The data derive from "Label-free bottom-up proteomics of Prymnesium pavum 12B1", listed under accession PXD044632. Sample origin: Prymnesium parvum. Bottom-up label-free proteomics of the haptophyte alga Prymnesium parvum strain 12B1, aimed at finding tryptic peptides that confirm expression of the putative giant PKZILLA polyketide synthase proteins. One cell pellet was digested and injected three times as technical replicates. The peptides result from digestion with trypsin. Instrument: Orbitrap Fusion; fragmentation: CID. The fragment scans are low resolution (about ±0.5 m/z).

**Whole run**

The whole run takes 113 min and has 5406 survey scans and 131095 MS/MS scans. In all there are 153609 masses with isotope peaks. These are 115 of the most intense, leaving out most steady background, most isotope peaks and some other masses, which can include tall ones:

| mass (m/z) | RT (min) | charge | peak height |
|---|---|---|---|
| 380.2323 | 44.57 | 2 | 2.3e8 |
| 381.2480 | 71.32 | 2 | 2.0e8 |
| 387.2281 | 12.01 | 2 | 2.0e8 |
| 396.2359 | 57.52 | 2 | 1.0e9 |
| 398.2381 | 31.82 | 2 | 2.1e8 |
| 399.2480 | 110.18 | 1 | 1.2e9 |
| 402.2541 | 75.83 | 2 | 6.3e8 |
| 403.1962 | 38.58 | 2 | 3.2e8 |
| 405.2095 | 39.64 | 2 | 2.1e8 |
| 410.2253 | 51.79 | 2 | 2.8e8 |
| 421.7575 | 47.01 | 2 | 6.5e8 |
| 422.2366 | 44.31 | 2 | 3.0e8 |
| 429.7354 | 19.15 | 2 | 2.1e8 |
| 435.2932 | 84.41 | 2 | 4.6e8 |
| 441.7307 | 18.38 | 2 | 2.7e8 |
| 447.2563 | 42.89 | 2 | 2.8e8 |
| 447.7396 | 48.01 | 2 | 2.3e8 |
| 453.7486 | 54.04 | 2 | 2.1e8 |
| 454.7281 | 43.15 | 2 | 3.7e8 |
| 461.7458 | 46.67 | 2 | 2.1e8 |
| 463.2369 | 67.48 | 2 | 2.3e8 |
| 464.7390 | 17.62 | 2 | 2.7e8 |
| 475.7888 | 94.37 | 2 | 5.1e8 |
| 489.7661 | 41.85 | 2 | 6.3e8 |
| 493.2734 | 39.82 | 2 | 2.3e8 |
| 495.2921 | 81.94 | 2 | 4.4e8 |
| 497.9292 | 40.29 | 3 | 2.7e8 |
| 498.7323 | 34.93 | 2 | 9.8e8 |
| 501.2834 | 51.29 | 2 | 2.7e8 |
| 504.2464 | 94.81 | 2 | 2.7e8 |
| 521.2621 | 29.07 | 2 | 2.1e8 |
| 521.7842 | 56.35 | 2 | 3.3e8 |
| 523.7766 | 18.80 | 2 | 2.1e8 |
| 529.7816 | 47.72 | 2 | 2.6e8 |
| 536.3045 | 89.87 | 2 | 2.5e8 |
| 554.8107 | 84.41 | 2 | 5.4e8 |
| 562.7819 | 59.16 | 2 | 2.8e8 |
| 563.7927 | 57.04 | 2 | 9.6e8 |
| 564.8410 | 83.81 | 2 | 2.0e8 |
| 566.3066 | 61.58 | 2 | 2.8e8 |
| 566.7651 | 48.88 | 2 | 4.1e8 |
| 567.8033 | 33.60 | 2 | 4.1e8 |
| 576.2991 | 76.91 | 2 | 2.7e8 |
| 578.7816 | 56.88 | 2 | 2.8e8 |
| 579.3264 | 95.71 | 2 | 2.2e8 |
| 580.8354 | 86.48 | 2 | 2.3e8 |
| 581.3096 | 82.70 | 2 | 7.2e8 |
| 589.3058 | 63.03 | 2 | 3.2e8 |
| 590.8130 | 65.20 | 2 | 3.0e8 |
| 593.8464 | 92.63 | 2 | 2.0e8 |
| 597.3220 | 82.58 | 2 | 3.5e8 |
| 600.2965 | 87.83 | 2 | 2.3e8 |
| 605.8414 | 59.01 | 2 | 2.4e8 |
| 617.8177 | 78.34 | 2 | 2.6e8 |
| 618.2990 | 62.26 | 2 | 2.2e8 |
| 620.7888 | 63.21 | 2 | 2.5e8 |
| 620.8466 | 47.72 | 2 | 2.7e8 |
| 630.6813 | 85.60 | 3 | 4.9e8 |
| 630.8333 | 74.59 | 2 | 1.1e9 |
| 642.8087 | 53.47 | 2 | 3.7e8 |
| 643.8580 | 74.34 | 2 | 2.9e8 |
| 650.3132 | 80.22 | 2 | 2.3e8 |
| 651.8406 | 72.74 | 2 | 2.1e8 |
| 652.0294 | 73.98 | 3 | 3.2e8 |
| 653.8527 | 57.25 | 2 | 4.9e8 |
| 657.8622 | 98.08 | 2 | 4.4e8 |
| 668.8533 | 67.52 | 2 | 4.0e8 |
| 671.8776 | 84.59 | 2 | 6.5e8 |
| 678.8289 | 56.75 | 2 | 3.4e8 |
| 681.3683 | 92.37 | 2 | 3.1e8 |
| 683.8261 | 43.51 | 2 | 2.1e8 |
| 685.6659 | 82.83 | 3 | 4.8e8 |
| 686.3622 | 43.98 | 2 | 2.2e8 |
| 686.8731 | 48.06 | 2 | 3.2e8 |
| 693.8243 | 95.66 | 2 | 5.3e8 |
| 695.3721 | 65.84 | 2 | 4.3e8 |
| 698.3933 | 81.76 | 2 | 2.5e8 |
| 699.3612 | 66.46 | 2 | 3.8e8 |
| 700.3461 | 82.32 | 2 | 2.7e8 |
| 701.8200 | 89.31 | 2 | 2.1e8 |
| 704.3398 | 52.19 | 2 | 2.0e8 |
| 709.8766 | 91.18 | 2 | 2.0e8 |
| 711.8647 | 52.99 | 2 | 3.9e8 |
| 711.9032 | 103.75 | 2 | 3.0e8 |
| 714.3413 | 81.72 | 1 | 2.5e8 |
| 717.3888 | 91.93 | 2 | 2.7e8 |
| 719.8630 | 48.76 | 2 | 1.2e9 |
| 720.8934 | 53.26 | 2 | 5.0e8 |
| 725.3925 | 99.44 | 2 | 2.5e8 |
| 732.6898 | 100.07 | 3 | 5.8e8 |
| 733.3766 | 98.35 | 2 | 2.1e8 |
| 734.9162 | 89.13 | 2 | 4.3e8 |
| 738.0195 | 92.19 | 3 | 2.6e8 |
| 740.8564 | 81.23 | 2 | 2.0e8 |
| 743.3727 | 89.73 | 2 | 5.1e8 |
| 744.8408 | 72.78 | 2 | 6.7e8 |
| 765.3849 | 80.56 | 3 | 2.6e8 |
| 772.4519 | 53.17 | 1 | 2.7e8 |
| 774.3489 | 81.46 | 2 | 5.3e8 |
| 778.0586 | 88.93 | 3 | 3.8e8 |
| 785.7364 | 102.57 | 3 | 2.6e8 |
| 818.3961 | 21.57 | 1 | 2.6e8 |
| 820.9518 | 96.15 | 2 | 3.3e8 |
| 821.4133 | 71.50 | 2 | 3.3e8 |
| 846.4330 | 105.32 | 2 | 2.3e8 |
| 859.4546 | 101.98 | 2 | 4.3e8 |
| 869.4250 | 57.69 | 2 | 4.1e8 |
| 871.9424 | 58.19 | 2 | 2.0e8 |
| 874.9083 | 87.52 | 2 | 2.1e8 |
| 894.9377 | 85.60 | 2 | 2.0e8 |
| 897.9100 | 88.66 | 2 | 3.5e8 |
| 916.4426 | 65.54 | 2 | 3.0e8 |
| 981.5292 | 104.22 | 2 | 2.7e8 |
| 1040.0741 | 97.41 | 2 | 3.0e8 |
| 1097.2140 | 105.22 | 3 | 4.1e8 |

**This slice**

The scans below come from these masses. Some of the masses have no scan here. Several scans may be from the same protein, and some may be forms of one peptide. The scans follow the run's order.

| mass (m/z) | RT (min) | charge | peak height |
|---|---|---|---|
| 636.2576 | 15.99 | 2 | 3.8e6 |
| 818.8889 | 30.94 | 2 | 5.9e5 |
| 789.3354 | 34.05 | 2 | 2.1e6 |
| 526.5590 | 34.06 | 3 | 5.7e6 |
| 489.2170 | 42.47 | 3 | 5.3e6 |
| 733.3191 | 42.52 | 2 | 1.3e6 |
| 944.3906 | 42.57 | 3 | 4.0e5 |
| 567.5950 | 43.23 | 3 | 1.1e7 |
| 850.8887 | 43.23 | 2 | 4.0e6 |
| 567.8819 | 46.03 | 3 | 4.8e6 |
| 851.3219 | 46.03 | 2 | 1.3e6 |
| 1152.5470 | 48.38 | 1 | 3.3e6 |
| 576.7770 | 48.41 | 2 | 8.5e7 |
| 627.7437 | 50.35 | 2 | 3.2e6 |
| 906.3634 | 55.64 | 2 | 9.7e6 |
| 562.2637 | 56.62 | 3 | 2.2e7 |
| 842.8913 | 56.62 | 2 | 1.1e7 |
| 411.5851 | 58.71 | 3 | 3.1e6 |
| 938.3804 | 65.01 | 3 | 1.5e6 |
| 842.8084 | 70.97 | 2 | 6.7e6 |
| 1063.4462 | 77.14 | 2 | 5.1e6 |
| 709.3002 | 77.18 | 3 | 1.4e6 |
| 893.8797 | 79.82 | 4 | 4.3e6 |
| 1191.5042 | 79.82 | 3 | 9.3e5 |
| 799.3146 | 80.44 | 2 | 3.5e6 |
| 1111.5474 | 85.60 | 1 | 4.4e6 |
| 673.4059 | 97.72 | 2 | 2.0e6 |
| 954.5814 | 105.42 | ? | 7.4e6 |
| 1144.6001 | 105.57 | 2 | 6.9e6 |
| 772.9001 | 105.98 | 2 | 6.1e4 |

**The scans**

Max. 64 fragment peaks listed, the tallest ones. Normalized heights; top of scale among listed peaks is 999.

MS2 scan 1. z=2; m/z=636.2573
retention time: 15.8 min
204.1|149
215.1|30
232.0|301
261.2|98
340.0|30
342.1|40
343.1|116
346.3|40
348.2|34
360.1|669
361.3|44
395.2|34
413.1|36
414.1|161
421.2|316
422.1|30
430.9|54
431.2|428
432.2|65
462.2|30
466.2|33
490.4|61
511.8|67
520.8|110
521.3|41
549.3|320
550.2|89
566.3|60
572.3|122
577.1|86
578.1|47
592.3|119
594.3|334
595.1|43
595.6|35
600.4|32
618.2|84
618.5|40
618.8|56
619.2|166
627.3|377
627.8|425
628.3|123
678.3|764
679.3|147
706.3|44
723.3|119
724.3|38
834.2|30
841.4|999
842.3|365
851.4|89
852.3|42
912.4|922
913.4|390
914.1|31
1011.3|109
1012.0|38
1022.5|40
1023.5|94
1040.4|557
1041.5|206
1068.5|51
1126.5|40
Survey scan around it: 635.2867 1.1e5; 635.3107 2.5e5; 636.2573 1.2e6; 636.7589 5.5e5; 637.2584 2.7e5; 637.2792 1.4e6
Ions assigned: [(261.2, "y3"), (421.2, "y4"), (549.3, "y5"), (678.3, "y6"), (841.4, "y7"), (912.4, "y8"), (1040.4, "y9"), (520.8, "y9^2"), (232.0, "b2"), (360.1, "b3"), (431.2, "b4"), (594.3, "b5"), (723.3, "b6"), (851.4, "b7"), (1011.3, "b8"), (1068.5, "b9"), (1022.5, "y9-H2O"), (1023.5, "y9-NH3"), (215.1, "b2-NH3"), (342.1, "b3-H2O"), (343.1, "b3-NH3"), (413.1, "b4-H2O"), (414.1, "b4-NH3"), (706.3, "b6-NH3"), (566.3, "a5"), (204.1, "a2 or y2"), (627.3, "precursor-H2O^2"), (361.3, "b3 isotope"), (422.1, "y4 isotope"), (432.2, "b4 isotope"), (550.2, "y5 isotope"), (595.1, "b5 isotope"), (679.3, "y6 isotope"), (724.3, "b6 isotope"), (842.3, "y7 isotope"), (852.3, "b7 isotope"), (913.4, "y8 isotope"), (1041.5, "y9 isotope")]
Candidates, best first: {"C(cam)AQAYEQC(cam)GGK": 0.99}

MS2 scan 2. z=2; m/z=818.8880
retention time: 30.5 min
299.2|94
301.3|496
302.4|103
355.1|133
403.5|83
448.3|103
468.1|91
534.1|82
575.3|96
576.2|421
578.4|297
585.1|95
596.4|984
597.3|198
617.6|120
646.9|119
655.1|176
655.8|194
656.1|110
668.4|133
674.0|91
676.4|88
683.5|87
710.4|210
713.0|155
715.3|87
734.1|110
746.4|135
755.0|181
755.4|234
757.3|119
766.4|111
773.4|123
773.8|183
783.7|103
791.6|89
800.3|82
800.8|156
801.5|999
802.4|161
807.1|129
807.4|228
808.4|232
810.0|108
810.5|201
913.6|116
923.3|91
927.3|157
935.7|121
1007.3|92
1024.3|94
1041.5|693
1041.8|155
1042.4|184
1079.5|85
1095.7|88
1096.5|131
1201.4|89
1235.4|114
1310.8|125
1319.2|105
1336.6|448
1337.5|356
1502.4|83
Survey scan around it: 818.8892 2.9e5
Ions assigned: [(301.3, "y3"), (596.4, "y6"), (710.4, "y7"), (807.4, "y8"), (655.8, "y12^2"), (927.3, "b7"), (1041.5, "b8"), (1336.6, "b11"), (1024.3, "b8-NH3"), (299.2, "a2"), (810.0, "precursor-H2O^2"), (597.3, "y6 isotope"), (1337.5, "b11 isotope")]
Candidates, best first: {"YYSQC(cam)KPNPPTPGK": 0.99}

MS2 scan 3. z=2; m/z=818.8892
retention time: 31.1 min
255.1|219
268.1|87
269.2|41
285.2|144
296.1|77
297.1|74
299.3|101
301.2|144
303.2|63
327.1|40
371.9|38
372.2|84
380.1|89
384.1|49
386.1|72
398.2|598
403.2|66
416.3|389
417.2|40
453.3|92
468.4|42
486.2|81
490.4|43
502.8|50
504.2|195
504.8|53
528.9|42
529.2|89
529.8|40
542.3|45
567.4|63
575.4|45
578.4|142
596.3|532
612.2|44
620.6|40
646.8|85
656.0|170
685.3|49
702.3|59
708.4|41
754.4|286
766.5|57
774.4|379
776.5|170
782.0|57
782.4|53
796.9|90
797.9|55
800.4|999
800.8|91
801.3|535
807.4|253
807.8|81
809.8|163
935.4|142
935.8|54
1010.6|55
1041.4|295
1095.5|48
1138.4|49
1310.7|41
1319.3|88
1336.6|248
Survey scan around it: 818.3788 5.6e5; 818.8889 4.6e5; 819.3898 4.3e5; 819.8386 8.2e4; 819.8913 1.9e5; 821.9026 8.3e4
Same precursor as scan 2. Recurring here: that scan's b8, b11, y3, y6, y8 and y12^2.
Ions assigned: [(301.2, "y3"), (596.3, "y6"), (807.4, "y8"), (935.4, "y9"), (468.4, "y9^2"), (1095.5, "y10"), (612.2, "y11^2"), (1310.7, "y12"), (656.0, "y12^2"), (327.1, "b2"), (542.3, "b4"), (702.3, "b5"), (1041.4, "b8"), (1138.4, "b9"), (1336.6, "b11"), (384.1, "y4-H2O"), (578.4, "y6-H2O"), (646.8, "y12-H2O^2"), (685.3, "b5-NH3"), (386.1, "a3"), (809.8, "precursor-H2O^2")]
Candidates, best first: {"YYSQC(cam)KPNPPTPGK": 0.99}

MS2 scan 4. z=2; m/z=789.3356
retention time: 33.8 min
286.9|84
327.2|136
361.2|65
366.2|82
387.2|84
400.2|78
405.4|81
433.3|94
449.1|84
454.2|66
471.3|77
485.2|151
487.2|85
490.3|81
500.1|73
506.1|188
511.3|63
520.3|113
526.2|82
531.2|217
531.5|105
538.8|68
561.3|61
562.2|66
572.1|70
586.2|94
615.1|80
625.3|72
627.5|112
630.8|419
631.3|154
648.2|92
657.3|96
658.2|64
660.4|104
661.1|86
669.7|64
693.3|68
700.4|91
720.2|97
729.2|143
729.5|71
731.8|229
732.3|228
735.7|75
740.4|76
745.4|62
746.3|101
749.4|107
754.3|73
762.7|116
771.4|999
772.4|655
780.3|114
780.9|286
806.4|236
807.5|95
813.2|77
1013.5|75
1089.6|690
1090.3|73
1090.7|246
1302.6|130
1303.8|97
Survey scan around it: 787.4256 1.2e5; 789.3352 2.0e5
Ions assigned: [(405.4, "y3"), (520.3, "y4"), (749.4, "y6"), (806.4, "y7"), (1089.6, "y9"), (630.8, "y11^2"), (731.8, "y13^2"), (586.2, "b6"), (1302.6, "b12"), (387.2, "y3-H2O"), (471.3, "b5-H2O"), (754.3, "b7-H2O"), (780.3, "precursor-H2O^2"), (807.5, "y7 isotope"), (1303.8, "b12 isotope")]
Candidates, best first: {"DSDGNPWGTKDEEK": 0.99}

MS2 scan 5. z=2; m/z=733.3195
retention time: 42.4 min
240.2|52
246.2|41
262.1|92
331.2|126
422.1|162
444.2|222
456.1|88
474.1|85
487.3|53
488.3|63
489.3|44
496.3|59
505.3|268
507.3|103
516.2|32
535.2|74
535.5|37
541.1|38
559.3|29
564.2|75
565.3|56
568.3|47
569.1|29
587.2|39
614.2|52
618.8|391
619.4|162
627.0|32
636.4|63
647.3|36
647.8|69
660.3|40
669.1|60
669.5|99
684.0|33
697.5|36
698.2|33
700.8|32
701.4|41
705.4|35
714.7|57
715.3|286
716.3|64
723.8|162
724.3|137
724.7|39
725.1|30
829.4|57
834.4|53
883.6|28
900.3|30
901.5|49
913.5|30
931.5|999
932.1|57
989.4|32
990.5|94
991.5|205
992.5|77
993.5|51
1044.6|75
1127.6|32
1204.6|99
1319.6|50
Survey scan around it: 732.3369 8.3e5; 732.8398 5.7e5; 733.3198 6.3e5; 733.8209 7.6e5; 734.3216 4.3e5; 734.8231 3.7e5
Ions assigned: [(246.2, "y2"), (931.5, "y8"), (1044.6, "y9"), (1204.6, "y10"), (262.1, "b2"), (422.1, "b3"), (535.2, "b4"), (989.4, "b8"), (1319.6, "b11"), (507.3, "a4"), (724.3, "precursor-H2O^2")]
Candidates, best first: {"TC(cam)C(cam)IPGYHC(cam)AVK": 0.99}

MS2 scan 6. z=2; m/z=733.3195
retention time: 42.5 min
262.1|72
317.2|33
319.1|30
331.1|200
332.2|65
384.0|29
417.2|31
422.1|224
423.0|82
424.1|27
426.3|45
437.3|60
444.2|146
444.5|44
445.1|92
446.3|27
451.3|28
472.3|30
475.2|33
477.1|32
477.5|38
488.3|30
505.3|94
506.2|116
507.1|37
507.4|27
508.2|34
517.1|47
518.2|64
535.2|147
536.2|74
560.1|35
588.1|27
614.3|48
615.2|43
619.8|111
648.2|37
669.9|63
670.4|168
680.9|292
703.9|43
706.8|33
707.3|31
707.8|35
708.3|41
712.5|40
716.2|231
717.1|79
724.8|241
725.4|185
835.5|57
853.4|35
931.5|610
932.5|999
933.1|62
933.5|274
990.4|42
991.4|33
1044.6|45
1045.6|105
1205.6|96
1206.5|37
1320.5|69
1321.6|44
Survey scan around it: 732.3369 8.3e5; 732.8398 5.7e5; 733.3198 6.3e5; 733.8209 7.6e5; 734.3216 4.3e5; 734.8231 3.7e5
Same precursor as scan 5 and at about the same time. Recurring here: that scan's b2, b3, b4, y8 and y9.
Ions assigned: [(317.2, "y3"), (477.5, "y4"), (931.5, "y8"), (1044.6, "y9"), (262.1, "b2"), (422.1, "b3"), (535.2, "b4"), (517.1, "b4-H2O"), (423.0, "b3 isotope")]
Candidates, best first: {"TC(cam)C(cam)IPGYHC(cam)AVK": 0.99}

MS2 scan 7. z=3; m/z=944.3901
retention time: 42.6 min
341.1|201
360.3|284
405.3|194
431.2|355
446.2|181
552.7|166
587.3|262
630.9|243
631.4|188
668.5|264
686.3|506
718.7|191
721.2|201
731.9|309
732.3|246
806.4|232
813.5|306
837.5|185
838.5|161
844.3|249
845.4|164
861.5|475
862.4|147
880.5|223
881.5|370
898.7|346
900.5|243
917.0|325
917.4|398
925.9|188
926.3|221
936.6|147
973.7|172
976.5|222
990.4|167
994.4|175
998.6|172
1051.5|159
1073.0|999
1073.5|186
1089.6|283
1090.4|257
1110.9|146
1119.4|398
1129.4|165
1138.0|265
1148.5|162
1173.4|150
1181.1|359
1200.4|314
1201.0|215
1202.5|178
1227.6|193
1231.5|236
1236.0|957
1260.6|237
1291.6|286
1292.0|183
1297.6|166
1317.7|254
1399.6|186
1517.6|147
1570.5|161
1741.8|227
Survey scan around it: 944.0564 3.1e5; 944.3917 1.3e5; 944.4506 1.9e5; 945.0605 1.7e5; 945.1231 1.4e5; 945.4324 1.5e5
Ions assigned: [(405.3, "y3"), (806.4, "y7"), (1089.6, "y9"), (1260.6, "y11"), (630.9, "y11^2"), (731.9, "y13^2"), (990.4, "y18^2"), (1119.4, "y20^2"), (1200.4, "y21^2"), (1236.0, "y22^2"), (360.3, "b3"), (431.2, "b4"), (1741.8, "b16"), (994.4, "b8-NH3"), (1051.5, "b9-NH3")]
Candidates, best first: {"C(cam)AQAYEQC(cam)GGKDSDGNPWGTKDEEK via the M+1 peak": 0.90}

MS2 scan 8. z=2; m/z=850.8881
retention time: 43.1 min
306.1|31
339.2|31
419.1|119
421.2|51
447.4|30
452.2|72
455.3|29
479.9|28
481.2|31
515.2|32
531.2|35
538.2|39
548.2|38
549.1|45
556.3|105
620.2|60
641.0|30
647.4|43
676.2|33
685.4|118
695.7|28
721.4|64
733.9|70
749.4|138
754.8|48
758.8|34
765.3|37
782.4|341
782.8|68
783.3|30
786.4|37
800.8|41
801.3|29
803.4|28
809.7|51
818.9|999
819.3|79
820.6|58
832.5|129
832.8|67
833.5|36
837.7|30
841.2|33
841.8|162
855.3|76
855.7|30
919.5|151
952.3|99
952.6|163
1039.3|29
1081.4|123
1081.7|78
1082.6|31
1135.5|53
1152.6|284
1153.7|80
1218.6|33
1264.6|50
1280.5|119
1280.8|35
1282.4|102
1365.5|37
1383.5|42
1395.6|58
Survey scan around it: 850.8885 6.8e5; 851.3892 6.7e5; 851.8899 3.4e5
Ions assigned: [(419.1, "y4"), (548.2, "y5"), (782.4, "y7"), (952.6, "y9"), (1081.4, "y10"), (1152.6, "y11"), (1280.5, "y12"), (641.0, "y12^2"), (1395.6, "y13"), (733.9, "y14^2"), (306.1, "b3"), (421.2, "b4"), (549.1, "b5"), (620.2, "b6"), (749.4, "b7"), (919.5, "b9"), (1282.4, "b12"), (1383.5, "b13"), (765.3, "y7-NH3"), (1264.6, "b12-H2O"), (1365.5, "b13-H2O"), (721.4, "a7"), (841.8, "precursor-H2O^2"), (1153.7, "y11 isotope")]
Candidates, best first: {"SM(ox)ADKAEGISFETGNK": 0.99}

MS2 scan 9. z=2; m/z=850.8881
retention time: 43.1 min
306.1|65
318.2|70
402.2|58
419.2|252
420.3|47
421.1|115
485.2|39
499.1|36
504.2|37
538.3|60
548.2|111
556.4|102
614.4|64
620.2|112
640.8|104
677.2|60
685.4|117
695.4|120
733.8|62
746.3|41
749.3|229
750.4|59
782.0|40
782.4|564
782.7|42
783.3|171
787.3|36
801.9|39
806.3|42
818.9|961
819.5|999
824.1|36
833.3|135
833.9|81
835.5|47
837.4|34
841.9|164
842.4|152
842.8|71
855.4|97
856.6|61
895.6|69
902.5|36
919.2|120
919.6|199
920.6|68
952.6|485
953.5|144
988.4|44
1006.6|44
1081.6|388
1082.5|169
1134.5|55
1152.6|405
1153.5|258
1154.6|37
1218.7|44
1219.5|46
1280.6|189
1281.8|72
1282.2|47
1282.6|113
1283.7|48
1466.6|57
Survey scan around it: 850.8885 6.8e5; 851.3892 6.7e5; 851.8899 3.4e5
Same precursor as scan 8 and at about the same time. Shared peaks include scan 8's y5, y7, y9, y10, y11, y12, y12^2 and y14^2.
Ions assigned: [(318.2, "y3"), (419.2, "y4"), (548.2, "y5"), (695.4, "y6"), (782.4, "y7"), (895.6, "y8"), (952.6, "y9"), (1081.6, "y10"), (1152.6, "y11"), (1280.6, "y12"), (640.8, "y12^2"), (1466.6, "y14"), (733.8, "y14^2"), (306.1, "b3"), (421.1, "b4"), (620.2, "b6"), (749.3, "b7"), (806.3, "b8"), (919.6, "b9"), (1006.6, "b10"), (1282.6, "b12"), (402.2, "y4-NH3"), (677.2, "y6-H2O"), (1134.5, "y11-H2O"), (902.5, "b9-NH3"), (988.4, "b10-H2O"), (841.9, "precursor-H2O^2"), (420.3, "y4 isotope"), (750.4, "b7 isotope"), (920.6, "b9 isotope"), (953.5, "y9 isotope"), (1082.5, "y10 isotope"), (1281.8, "y12 isotope"), (1283.7, "b12 isotope")]
Candidates, best first: {"SM(ox)ADKAEGISFETGNK": 0.99}

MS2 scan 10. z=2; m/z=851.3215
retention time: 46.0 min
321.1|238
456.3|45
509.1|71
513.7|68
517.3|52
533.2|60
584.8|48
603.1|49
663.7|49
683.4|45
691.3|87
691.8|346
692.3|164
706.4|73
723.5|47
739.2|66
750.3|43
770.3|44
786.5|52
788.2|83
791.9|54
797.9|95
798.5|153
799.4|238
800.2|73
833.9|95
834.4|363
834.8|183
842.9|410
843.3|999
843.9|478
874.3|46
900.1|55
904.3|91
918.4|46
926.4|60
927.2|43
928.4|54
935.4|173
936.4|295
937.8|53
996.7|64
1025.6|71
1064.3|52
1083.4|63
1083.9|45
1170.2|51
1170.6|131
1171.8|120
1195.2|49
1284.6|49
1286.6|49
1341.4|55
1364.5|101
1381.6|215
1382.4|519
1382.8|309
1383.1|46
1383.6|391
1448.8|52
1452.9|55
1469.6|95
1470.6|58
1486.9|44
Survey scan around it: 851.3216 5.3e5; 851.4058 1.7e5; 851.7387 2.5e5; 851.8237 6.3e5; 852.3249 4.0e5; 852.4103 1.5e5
Ions assigned: [(798.5, "y6"), (935.4, "y7"), (1284.6, "y10"), (1381.6, "y11"), (691.3, "y11^2"), (321.1, "b2"), (533.2, "b4"), (904.3, "b7"), (1064.3, "b8"), (918.4, "y7-NH3"), (750.3, "b6-NH3"), (739.2, "a6")]
Candidates, best first: {"C(cam)C(cam)PDSFHC(cam)EFQSK": 0.99}

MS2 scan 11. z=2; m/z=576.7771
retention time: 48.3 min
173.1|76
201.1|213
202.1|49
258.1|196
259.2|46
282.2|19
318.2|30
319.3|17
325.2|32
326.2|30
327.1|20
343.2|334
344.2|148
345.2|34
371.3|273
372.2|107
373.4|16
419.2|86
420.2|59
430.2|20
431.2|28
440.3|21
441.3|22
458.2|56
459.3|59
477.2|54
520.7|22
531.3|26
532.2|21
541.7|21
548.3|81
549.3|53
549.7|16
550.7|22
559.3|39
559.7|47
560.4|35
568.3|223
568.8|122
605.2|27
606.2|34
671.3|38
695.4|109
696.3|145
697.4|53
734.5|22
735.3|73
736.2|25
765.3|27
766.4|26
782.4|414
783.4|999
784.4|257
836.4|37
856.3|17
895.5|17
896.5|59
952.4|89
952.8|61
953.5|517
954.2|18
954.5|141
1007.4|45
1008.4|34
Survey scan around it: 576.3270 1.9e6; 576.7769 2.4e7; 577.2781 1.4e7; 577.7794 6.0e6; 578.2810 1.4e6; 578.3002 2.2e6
Relative to scan 8, the neutral mass is about 548.22 Da lighter. Shared peaks include that scan's y4, y5, y7 and y9. Moved by the same mass: scan 8's b7 to 201.1 (b2 here), b9 to 371.3 (b4 here), b12 to 734.5 (b7 here).
Ions assigned: [(318.2, "y3"), (419.2, "y4"), (548.3, "y5"), (695.4, "y6"), (782.4, "y7"), (952.4, "y9"), (201.1, "b2"), (258.1, "b3"), (371.3, "b4"), (458.2, "b5"), (605.2, "b6"), (734.5, "b7"), (531.3, "y5-NH3"), (440.3, "b5-H2O"), (173.1, "a2"), (343.2, "a4")]
Candidates, best first: {"AEGISFETGNK": 0.99}

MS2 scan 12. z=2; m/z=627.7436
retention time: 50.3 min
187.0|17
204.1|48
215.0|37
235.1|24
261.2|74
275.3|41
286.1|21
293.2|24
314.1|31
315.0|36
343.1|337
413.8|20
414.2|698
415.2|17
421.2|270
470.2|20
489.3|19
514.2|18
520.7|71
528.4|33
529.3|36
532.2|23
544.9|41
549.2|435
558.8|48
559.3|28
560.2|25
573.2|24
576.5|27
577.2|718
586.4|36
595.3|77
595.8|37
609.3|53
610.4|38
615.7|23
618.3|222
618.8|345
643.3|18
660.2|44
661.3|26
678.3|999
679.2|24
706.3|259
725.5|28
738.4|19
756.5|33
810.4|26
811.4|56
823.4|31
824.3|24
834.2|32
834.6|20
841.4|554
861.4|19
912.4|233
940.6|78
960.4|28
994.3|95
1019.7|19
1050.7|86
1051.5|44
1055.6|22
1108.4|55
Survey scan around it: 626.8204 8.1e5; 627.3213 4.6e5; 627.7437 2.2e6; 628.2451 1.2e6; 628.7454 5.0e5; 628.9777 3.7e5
Against scan 1, this peptide measures about 17.03 Da lighter. Recurring here: that scan's y3, y4, y5, y6, y7, y8 and y9^2. Shifted by that mass: that scan's b2 to 215.0, b3 to 343.1, b4 to 414.2, b5 to 577.2, b6 to 706.3.
Ions assigned: [(204.1, "y2"), (261.2, "y3"), (421.2, "y4"), (549.2, "y5"), (275.3, "y5^2"), (678.3, "y6"), (841.4, "y7"), (912.4, "y8"), (520.7, "y9^2"), (215.0, "b2"), (343.1, "b3"), (414.2, "b4"), (577.2, "b5"), (706.3, "b6"), (834.2, "b7"), (994.3, "b8"), (1108.4, "b10"), (532.2, "y5-NH3"), (660.2, "y6-H2O"), (823.4, "y7-H2O"), (559.3, "b5-H2O"), (618.8, "precursor-H2O^2"), (415.2, "b4 isotope"), (679.2, "y6 isotope")]
Candidates, best first: {"C(pyrocam)AQAYEQC(cam)GGK": 0.70}

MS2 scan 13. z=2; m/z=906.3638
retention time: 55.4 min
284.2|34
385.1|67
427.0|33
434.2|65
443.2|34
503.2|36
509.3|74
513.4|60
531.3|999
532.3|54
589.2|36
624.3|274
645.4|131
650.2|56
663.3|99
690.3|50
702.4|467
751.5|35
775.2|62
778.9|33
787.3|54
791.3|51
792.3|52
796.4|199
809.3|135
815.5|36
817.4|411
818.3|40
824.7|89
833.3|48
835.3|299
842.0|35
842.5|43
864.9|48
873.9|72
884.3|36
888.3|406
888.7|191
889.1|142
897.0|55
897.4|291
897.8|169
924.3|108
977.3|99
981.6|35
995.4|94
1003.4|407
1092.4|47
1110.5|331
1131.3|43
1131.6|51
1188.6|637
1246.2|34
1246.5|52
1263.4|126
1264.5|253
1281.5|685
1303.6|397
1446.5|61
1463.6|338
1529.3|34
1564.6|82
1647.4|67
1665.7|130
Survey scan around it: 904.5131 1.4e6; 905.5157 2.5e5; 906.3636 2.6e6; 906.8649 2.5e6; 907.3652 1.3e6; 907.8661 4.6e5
Ions assigned: [(434.2, "y3"), (531.3, "y4"), (645.4, "y5"), (702.4, "y6"), (817.4, "y7"), (888.3, "y8"), (1003.4, "y9"), (1131.6, "y10"), (1188.6, "y11"), (1303.6, "y12"), (1463.6, "y13"), (796.4, "y14^2"), (824.7, "y15^2"), (509.3, "b4"), (624.3, "b5"), (809.3, "b7"), (924.3, "b8"), (995.4, "b9"), (1110.5, "b10"), (1281.5, "b12"), (1564.6, "b14"), (1665.7, "b15"), (513.4, "y4-H2O"), (1446.5, "y13-NH3"), (663.3, "b6-H2O"), (791.3, "b7-H2O"), (792.3, "b7-NH3"), (977.3, "b9-H2O"), (1092.4, "b10-H2O"), (1263.4, "b12-H2O"), (1264.5, "b12-NH3"), (897.4, "precursor-H2O^2"), (532.3, "y4 isotope"), (818.3, "y7 isotope")]
Candidates, best first: {"YGQC(cam)DGQDADGNPWTK": 0.99}

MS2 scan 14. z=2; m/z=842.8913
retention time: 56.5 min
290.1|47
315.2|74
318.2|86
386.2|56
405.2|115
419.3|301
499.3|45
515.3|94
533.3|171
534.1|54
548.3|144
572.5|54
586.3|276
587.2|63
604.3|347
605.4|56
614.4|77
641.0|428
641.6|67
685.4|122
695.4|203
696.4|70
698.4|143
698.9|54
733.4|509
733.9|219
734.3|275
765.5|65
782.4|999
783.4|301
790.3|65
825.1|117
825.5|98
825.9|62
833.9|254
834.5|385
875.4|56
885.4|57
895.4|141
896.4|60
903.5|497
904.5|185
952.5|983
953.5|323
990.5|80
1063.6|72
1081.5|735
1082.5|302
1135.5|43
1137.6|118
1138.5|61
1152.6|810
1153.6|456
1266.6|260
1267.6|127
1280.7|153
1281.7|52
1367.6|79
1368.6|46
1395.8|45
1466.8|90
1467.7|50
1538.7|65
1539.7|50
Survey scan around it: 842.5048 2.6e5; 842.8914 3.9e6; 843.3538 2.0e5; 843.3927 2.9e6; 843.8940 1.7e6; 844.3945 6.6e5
Compared with scan 8, the neutral mass is about 15.99 Da lighter. Shared peaks include that scan's y7, y9, y10, y11, y12, y12^2, y13 and y14^2. Shifted by that mass: that scan's b3 to 290.1, b4 to 405.2, b5 to 533.3, b6 to 604.3, b7 to 733.4.
Ions assigned: [(318.2, "y3"), (419.3, "y4"), (548.3, "y5"), (695.4, "y6"), (782.4, "y7"), (895.4, "y8"), (952.5, "y9"), (1081.5, "y10"), (1152.6, "y11"), (1280.7, "y12"), (641.0, "y12^2"), (1395.8, "y13"), (698.4, "y13^2"), (1466.8, "y14"), (733.9, "y14^2"), (290.1, "b3"), (405.2, "b4"), (533.3, "b5"), (604.3, "b6"), (733.4, "b7"), (790.3, "b8"), (903.5, "b9"), (990.5, "b10"), (1137.6, "b11"), (1266.6, "b12"), (1367.6, "b13"), (1538.7, "b15"), (765.5, "y7-NH3"), (1063.6, "y10-H2O"), (1135.5, "y11-NH3"), (515.3, "b5-H2O"), (586.3, "b6-H2O"), (885.4, "b9-H2O"), (875.4, "a9"), (833.9, "precursor-H2O^2"), (534.1, "b5 isotope"), (605.4, "b6 isotope"), (696.4, "y6 isotope"), (783.4, "y7 isotope"), (896.4, "y8 isotope"), (904.5, "b9 isotope"), (953.5, "y9 isotope"), (1082.5, "y10 isotope"), (1138.5, "b11 isotope"), (1153.6, "y11 isotope"), (1267.6, "b12 isotope"), (1281.7, "y12 isotope"), (1368.6, "b13 isotope"), (1467.7, "y14 isotope"), (1539.7, "b15 isotope")]
Candidates, best first: {"SMADKAEGISFETGNK": 0.99}

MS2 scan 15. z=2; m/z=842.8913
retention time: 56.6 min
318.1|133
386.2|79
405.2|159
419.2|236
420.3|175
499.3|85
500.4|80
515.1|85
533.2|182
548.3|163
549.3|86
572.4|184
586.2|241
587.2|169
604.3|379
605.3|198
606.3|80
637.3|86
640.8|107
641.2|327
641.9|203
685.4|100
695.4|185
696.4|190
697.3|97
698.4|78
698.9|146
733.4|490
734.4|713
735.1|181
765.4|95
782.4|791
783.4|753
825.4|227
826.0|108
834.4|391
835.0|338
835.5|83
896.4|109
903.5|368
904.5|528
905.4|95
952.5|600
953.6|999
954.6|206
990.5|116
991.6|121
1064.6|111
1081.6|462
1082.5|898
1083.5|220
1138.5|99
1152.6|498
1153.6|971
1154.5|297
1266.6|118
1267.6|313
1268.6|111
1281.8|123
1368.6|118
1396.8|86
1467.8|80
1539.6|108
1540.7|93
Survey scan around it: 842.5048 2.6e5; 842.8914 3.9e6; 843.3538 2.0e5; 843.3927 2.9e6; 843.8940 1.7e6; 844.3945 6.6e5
The same precursor as scan 14 and at about the same time. Recurring here: scan 14's y4, y5, y6, y7, y9, y10, y11 and y12^2.
Ions assigned: [(318.1, "y3"), (419.2, "y4"), (548.3, "y5"), (695.4, "y6"), (782.4, "y7"), (952.5, "y9"), (1081.6, "y10"), (1152.6, "y11"), (641.2, "y12^2"), (405.2, "b4"), (533.2, "b5"), (604.3, "b6"), (733.4, "b7"), (903.5, "b9"), (990.5, "b10"), (1266.6, "b12"), (765.4, "y7-NH3"), (1064.6, "y10-NH3"), (586.2, "b6-H2O"), (605.3, "b6 isotope")]
Candidates, best first: {"SMADKAEGISFETGNK": 0.99}

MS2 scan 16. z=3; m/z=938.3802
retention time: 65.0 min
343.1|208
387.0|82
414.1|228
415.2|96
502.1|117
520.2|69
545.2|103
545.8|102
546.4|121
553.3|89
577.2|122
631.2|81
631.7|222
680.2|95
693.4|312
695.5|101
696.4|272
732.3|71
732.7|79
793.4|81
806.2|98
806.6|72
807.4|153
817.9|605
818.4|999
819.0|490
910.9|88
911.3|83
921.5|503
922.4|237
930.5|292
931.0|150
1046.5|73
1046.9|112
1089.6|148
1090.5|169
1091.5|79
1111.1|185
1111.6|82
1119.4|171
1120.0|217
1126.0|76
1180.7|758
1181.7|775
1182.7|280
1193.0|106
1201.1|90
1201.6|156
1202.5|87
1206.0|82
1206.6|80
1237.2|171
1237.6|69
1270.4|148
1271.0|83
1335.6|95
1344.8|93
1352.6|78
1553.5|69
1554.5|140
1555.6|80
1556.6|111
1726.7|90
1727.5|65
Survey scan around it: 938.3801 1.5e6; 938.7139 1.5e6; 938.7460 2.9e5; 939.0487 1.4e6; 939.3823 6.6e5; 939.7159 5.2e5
Ions assigned: [(520.2, "y4"), (806.6, "y7"), (1089.6, "y9"), (545.2, "y9^2"), (910.9, "y17^2"), (1119.4, "y20^2"), (1335.6, "y24^2"), (343.1, "b3"), (414.1, "b4"), (577.2, "b5"), (1553.5, "b14"), (911.3, "b17^2"), (818.4, "y22-H2O^3"), (1090.5, "b10-H2O"), (631.2, "y11^2 or y5-NH3")]
Candidates, best first: {"C(pyrocam)AQAYEQC(cam)GGKDSDGNPWGTKDEEK": 0.40}

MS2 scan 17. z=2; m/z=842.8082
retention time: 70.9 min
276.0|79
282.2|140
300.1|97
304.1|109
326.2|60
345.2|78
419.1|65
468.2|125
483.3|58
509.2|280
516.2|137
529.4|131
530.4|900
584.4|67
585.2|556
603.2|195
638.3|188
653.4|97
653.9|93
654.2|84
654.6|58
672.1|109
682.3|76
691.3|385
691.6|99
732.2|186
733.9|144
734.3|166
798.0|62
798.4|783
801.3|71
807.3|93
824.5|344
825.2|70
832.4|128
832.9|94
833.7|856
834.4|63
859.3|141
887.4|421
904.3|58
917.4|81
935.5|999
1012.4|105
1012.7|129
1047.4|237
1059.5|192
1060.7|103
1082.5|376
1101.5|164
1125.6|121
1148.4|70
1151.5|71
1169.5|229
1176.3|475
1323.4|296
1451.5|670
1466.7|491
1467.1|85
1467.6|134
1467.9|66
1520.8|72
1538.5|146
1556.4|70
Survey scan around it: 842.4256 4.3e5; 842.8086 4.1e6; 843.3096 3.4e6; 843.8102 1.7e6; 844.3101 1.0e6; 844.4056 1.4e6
Relative to scan 10, this peptide measures about 17.03 Da lighter. Recurring here: that scan's y6, y7 and y11^2. Moved by the same mass: scan 10's b2 to 304.1, b4 to 516.2, b7 to 887.4, b8 to 1047.4.
Ions assigned: [(509.2, "y4"), (638.3, "y5"), (798.4, "y6"), (935.5, "y7"), (468.2, "y7^2"), (1082.5, "y8"), (1169.5, "y9"), (691.3, "y11^2"), (304.1, "b2"), (516.2, "b4"), (603.2, "b5"), (887.4, "b7"), (1047.4, "b8"), (1176.3, "b9"), (1323.4, "b10"), (1451.5, "b11"), (1538.5, "b12"), (345.2, "y3-NH3"), (917.4, "y7-H2O"), (1151.5, "y9-H2O"), (682.3, "y11-H2O^2"), (732.2, "b6-H2O"), (276.0, "a2"), (859.3, "a7"), (1148.4, "a9"), (585.2, "y9^2 or b5-H2O"), (833.7, "precursor-H2O^2")]
Candidates, best first: {"C(pyrocam)C(cam)PDSFHC(cam)EFQSK": 0.90}

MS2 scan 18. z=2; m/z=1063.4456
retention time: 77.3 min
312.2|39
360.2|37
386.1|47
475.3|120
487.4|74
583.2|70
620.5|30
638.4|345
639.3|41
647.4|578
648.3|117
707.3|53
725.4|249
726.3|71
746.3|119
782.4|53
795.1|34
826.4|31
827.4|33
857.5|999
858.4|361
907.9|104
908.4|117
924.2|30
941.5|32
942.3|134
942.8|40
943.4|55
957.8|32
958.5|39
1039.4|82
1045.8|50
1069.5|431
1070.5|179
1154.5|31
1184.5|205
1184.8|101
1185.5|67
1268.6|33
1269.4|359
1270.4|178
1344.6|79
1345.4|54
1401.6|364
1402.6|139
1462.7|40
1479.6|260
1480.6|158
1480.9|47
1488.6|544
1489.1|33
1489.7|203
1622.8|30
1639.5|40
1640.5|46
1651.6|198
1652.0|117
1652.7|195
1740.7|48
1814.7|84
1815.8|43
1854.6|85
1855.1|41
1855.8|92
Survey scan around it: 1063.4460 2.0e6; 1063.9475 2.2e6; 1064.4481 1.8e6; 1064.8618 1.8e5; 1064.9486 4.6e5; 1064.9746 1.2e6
Ions assigned: [(386.1, "y3"), (487.4, "y4"), (647.4, "y5"), (857.5, "y7"), (1069.5, "y9"), (1184.5, "y10"), (1344.6, "y11"), (1401.6, "y12"), (1488.6, "y13"), (1651.6, "y14"), (826.4, "y14^2"), (1814.7, "y15"), (907.9, "y15^2"), (312.2, "b3"), (475.3, "b4"), (638.4, "b5"), (725.4, "b6"), (782.4, "b7"), (942.3, "b8"), (1154.5, "b10"), (1269.4, "b11"), (1479.6, "b13"), (1639.5, "b14"), (1740.7, "b15"), (1854.6, "b16"), (620.5, "b5-H2O"), (707.3, "b6-H2O"), (924.2, "b8-H2O"), (1039.4, "b9-H2O"), (639.3, "b5 isotope"), (648.3, "y5 isotope"), (726.3, "b6 isotope"), (858.4, "y7 isotope"), (1070.5, "y9 isotope"), (1270.4, "b11 isotope"), (1402.6, "y12 isotope"), (1480.6, "b13 isotope"), (1640.5, "b14 isotope"), (1815.8, "y15 isotope")]
Candidates, best first: {"DPVYYSGC(cam)DPDPIC(cam)TNPR": 0.99}

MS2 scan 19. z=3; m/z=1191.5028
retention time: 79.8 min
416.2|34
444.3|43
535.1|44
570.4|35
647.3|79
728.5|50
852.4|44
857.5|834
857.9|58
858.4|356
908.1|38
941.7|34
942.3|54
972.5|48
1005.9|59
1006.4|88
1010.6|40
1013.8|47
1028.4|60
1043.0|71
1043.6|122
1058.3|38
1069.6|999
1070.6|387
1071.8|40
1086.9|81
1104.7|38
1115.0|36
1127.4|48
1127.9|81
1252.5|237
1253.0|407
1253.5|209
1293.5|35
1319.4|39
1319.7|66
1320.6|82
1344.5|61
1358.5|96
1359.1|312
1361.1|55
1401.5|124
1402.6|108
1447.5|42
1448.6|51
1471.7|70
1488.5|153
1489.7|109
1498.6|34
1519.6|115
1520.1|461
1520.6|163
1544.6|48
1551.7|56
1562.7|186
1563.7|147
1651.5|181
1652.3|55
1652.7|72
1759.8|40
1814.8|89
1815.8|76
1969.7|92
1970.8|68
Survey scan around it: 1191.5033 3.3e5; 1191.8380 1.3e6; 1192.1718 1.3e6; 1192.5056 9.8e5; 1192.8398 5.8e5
Relative to scan 18, the neutral mass is about 1446.61 Da heavier. Recurring here: scan 18's y5, y7, y9, y11, y12, y13 and y15.
Ions assigned: [(647.3, "y5"), (857.5, "y7"), (972.5, "y8"), (1069.6, "y9"), (1344.5, "y11"), (1401.5, "y12"), (1488.5, "y13"), (1814.8, "y15"), (1005.9, "y17^2"), (1127.4, "y19^2"), (1361.1, "y23^2"), (1520.1, "y26^2"), (1013.8, "y26^3"), (1104.7, "y28^3"), (535.1, "b4"), (852.4, "b7"), (1319.7, "b11"), (1447.5, "b12"), (1562.7, "b13"), (1043.0, "b17^2"), (1086.9, "b18^2"), (1115.0, "b19^2"), (1252.5, "b21^2"), (1358.5, "b23^2"), (1544.6, "b13-H2O"), (1651.5, "y14 or b28^2"), (1070.6, "y9 isotope"), (1402.6, "y12 isotope"), (1489.7, "y13 isotope"), (1563.7, "b13 isotope"), (1815.8, "y15 isotope")]
Candidates, best first: {"TC(cam)C(cam)IPGYHC(cam)AVKDPVYYSGC(cam)DPDPIC(cam)TNPR": 0.90}

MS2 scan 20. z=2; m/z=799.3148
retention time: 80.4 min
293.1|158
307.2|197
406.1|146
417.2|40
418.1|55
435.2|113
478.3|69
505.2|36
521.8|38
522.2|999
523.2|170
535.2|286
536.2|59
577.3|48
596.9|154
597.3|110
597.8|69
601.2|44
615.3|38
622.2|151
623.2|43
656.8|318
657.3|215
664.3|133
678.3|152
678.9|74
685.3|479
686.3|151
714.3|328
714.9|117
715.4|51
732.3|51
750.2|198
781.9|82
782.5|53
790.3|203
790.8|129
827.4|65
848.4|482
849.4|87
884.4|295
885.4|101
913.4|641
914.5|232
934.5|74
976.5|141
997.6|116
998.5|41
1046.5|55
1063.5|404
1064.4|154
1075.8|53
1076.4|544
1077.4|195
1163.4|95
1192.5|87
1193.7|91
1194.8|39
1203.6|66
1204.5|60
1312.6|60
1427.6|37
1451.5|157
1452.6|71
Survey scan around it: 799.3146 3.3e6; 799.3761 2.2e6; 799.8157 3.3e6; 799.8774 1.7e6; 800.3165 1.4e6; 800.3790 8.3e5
Ions assigned: [(307.2, "y2"), (435.2, "y3"), (522.2, "y4"), (685.3, "y5"), (848.4, "y6"), (976.5, "y7"), (1063.5, "y8"), (1192.5, "y9"), (596.9, "y9^2"), (678.3, "y10^2"), (406.1, "b3"), (535.2, "b4"), (622.2, "b5"), (750.2, "b6"), (913.4, "b7"), (1076.4, "b8"), (1163.4, "b9"), (1451.5, "b11"), (417.2, "y3-H2O"), (418.1, "y3-NH3"), (505.2, "y4-NH3"), (1046.5, "y8-NH3"), (732.3, "b6-H2O"), (790.3, "precursor-H2O^2"), (523.2, "y4 isotope"), (536.2, "b4 isotope"), (623.2, "b5 isotope"), (686.3, "y5 isotope"), (849.4, "y6 isotope"), (914.5, "b7 isotope"), (1064.4, "y8 isotope"), (1077.4, "b8 isotope"), (1452.6, "b11 isotope")]
Candidates, best first: {"C(pyrocam)VYESQYYSQC(cam)K": 0.75}

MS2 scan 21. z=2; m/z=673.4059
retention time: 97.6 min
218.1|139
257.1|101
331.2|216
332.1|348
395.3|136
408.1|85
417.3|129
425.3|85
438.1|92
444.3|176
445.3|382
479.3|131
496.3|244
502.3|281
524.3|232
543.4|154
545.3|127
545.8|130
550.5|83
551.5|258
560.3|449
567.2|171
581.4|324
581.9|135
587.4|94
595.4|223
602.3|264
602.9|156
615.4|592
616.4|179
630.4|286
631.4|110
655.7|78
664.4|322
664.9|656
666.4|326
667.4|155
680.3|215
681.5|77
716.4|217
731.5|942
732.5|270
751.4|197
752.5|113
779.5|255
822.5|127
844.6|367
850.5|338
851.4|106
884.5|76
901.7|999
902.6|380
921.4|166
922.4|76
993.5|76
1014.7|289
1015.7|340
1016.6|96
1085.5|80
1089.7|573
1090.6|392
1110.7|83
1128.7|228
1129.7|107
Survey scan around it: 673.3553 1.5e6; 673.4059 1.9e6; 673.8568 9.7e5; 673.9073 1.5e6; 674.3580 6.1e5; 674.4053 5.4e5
Ions assigned: [(218.1, "y2"), (331.2, "y3"), (444.3, "y4"), (543.4, "y5"), (630.4, "y6"), (731.5, "y7"), (844.6, "y8"), (901.7, "y9"), (1014.7, "y10"), (581.4, "y11^2"), (332.1, "b3"), (445.3, "b4"), (502.3, "b5"), (615.4, "b6"), (716.4, "b7"), (1015.7, "b10"), (1128.7, "b11"), (884.5, "b9-H2O"), (1110.7, "b11-H2O"), (417.3, "a4"), (664.4, "precursor-H2O^2"), (616.4, "b6 isotope"), (631.4, "y6 isotope"), (732.5, "y7 isotope"), (1016.6, "b10 isotope"), (1129.7, "b11 isotope")]
Candidates, best first: {"LAM(ox)LGITSVLIAK": 0.99}

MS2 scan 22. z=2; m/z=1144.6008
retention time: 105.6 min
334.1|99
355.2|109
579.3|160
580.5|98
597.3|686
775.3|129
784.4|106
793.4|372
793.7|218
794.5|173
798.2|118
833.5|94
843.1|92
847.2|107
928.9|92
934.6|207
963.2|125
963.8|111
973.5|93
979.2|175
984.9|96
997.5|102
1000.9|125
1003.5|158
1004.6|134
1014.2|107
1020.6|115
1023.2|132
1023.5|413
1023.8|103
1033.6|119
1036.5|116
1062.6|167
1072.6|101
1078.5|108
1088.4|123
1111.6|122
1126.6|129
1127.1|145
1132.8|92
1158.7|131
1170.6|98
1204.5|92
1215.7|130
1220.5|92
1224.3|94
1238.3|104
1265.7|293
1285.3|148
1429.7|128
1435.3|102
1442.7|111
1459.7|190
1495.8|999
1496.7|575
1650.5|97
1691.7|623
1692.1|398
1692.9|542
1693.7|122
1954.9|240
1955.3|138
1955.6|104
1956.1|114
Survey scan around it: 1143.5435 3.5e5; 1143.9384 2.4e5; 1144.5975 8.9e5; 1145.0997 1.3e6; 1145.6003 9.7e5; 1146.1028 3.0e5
Ions assigned: [(334.1, "y3"), (798.2, "y7"), (1023.5, "y10"), (1170.6, "y11"), (1495.8, "y14"), (1691.7, "y16"), (597.3, "b6"), (793.4, "b8"), (1003.5, "b10"), (1265.7, "b12"), (1954.9, "b19"), (579.3, "b6-H2O"), (775.3, "b8-H2O"), (1496.7, "y14 isotope")]
Candidates, best first: {"EIPGSIPVPIDFPAGGFLFAPF": 0.90}

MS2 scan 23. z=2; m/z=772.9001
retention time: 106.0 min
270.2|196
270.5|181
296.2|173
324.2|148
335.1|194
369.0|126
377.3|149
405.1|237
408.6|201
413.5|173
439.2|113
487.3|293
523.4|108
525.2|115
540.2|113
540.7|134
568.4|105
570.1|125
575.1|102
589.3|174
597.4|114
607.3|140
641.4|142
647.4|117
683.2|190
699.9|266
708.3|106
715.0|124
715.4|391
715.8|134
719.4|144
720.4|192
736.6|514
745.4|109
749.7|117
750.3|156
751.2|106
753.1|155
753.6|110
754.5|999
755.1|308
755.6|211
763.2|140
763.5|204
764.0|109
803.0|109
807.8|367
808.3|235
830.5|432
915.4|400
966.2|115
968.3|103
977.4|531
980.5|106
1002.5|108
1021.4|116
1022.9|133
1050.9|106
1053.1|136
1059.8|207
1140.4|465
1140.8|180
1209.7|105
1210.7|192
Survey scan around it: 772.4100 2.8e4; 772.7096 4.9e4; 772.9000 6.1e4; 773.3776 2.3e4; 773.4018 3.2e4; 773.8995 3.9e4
Ions assigned: [(335.1, "y3"), (830.5, "y8"), (977.4, "y9"), (1140.4, "y10"), (405.1, "b4"), (568.4, "b5"), (1210.7, "b11"), (487.3, "y5-H2O"), (377.3, "a4"), (540.2, "a5"), (715.4, "y7 or b6")]
Candidates, best first: {"ALGYYFDPIGLTSK": 0.90}

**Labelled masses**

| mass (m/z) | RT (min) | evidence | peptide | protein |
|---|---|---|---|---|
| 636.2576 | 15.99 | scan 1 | C(cam)AQAYEQC(cam)GGK | CBM1 domain-containing protein (A0AB34IM24) |
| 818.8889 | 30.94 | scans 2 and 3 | YYSQC(cam)KPNPPTPGK | CBM1 domain-containing protein (A0AB34IM24) |
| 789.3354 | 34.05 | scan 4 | DSDGNPWGTKDEEK | CBM1 domain-containing protein (A0AB34IM24) |
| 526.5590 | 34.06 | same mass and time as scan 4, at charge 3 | DSDGNPWGTKDEEK | CBM1 domain-containing protein (A0AB34IM24) |
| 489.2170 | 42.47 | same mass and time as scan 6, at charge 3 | TC(cam)C(cam)IPGYHC(cam)AVK | CBM1 domain-containing protein (A0AB34IM24) |
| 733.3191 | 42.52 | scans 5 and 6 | TC(cam)C(cam)IPGYHC(cam)AVK | CBM1 domain-containing protein (A0AB34IM24) |
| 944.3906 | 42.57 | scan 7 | C(cam)AQAYEQC(cam)GGKDSDGNPWGTKDEEK via the M+1 peak | CBM1 domain-containing protein (A0AB34IM24) |
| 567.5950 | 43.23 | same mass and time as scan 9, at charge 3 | SM(ox)ADKAEGISFETGNK | Uncharacterized protein (A0AB34INU4) |
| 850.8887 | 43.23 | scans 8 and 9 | SM(ox)ADKAEGISFETGNK | Uncharacterized protein (A0AB34INU4) |
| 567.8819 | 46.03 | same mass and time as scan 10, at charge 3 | C(cam)C(cam)PDSFHC(cam)EFQSK | CBM1 domain-containing protein (A0AB34IM24) |
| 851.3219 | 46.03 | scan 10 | C(cam)C(cam)PDSFHC(cam)EFQSK | CBM1 domain-containing protein (A0AB34IM24) |
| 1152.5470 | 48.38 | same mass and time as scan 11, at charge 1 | AEGISFETGNK | Uncharacterized protein (A0AB34INU4) |
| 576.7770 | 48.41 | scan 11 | AEGISFETGNK | Uncharacterized protein (A0AB34INU4) |
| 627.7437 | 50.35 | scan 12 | C(pyrocam)AQAYEQC(cam)GGK (uncertain) | CBM1 domain-containing protein (A0AB34IM24), if the peptide is right |
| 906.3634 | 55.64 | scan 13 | YGQC(cam)DGQDADGNPWTK | CBM1 domain-containing protein (A0AB34IM24) |
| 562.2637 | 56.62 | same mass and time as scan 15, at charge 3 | SMADKAEGISFETGNK | Uncharacterized protein (A0AB34INU4) |
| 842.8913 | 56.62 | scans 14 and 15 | SMADKAEGISFETGNK | Uncharacterized protein (A0AB34INU4) |
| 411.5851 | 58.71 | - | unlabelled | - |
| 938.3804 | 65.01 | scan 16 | C(pyrocam)AQAYEQC(cam)GGKDSDGNPWGTKDEEK (only a guess) | CBM1 domain-containing protein (A0AB34IM24), if the peptide is right |
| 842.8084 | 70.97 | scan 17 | C(pyrocam)C(cam)PDSFHC(cam)EFQSK | CBM1 domain-containing protein (A0AB34IM24) |
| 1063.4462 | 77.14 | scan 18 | DPVYYSGC(cam)DPDPIC(cam)TNPR | CBM1 domain-containing protein (A0AB34IM24) |
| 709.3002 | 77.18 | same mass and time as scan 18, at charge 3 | DPVYYSGC(cam)DPDPIC(cam)TNPR | CBM1 domain-containing protein (A0AB34IM24) |
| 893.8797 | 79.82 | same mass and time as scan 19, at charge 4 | TC(cam)C(cam)IPGYHC(cam)AVKDPVYYSGC(cam)DPDPIC(cam)TNPR | CBM1 domain-containing protein (A0AB34IM24) |
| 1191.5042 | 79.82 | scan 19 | TC(cam)C(cam)IPGYHC(cam)AVKDPVYYSGC(cam)DPDPIC(cam)TNPR | CBM1 domain-containing protein (A0AB34IM24) |
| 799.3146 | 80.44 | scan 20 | C(pyrocam)VYESQYYSQC(cam)K (uncertain) | CBM1 domain-containing protein (A0AB34IM24), if the peptide is right |
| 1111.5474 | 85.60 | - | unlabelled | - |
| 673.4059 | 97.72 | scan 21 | LAM(ox)LGITSVLIAK | Uncharacterized protein (A0AB34INU4) |
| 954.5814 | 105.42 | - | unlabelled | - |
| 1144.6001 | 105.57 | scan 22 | EIPGSIPVPIDFPAGGFLFAPF | Uncharacterized protein (A0AB34INU4) |
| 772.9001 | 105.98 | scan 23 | ALGYYFDPIGLTSK | Uncharacterized protein (A0AB34INU4) |

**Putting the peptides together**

- Scans 1, 2, 3, 4, 5, 6, 7, 10, 13, 17, 18 and 19: 9 peptides of CBM1 domain-containing protein (AB1Y20_011155, A0AB34IM24). These scans cover residues 80-177 of its 231 residues. Scans 12, 16 and 20 may belong here too.
- Scans 8, 9, 11, 14, 15, 21, 22 and 23: 5 peptides of Uncharacterized protein (AB1Y20_012341, A0AB34INU4). These scans cover residues 28-43, 155-168 and 187-221 of its 221 residues.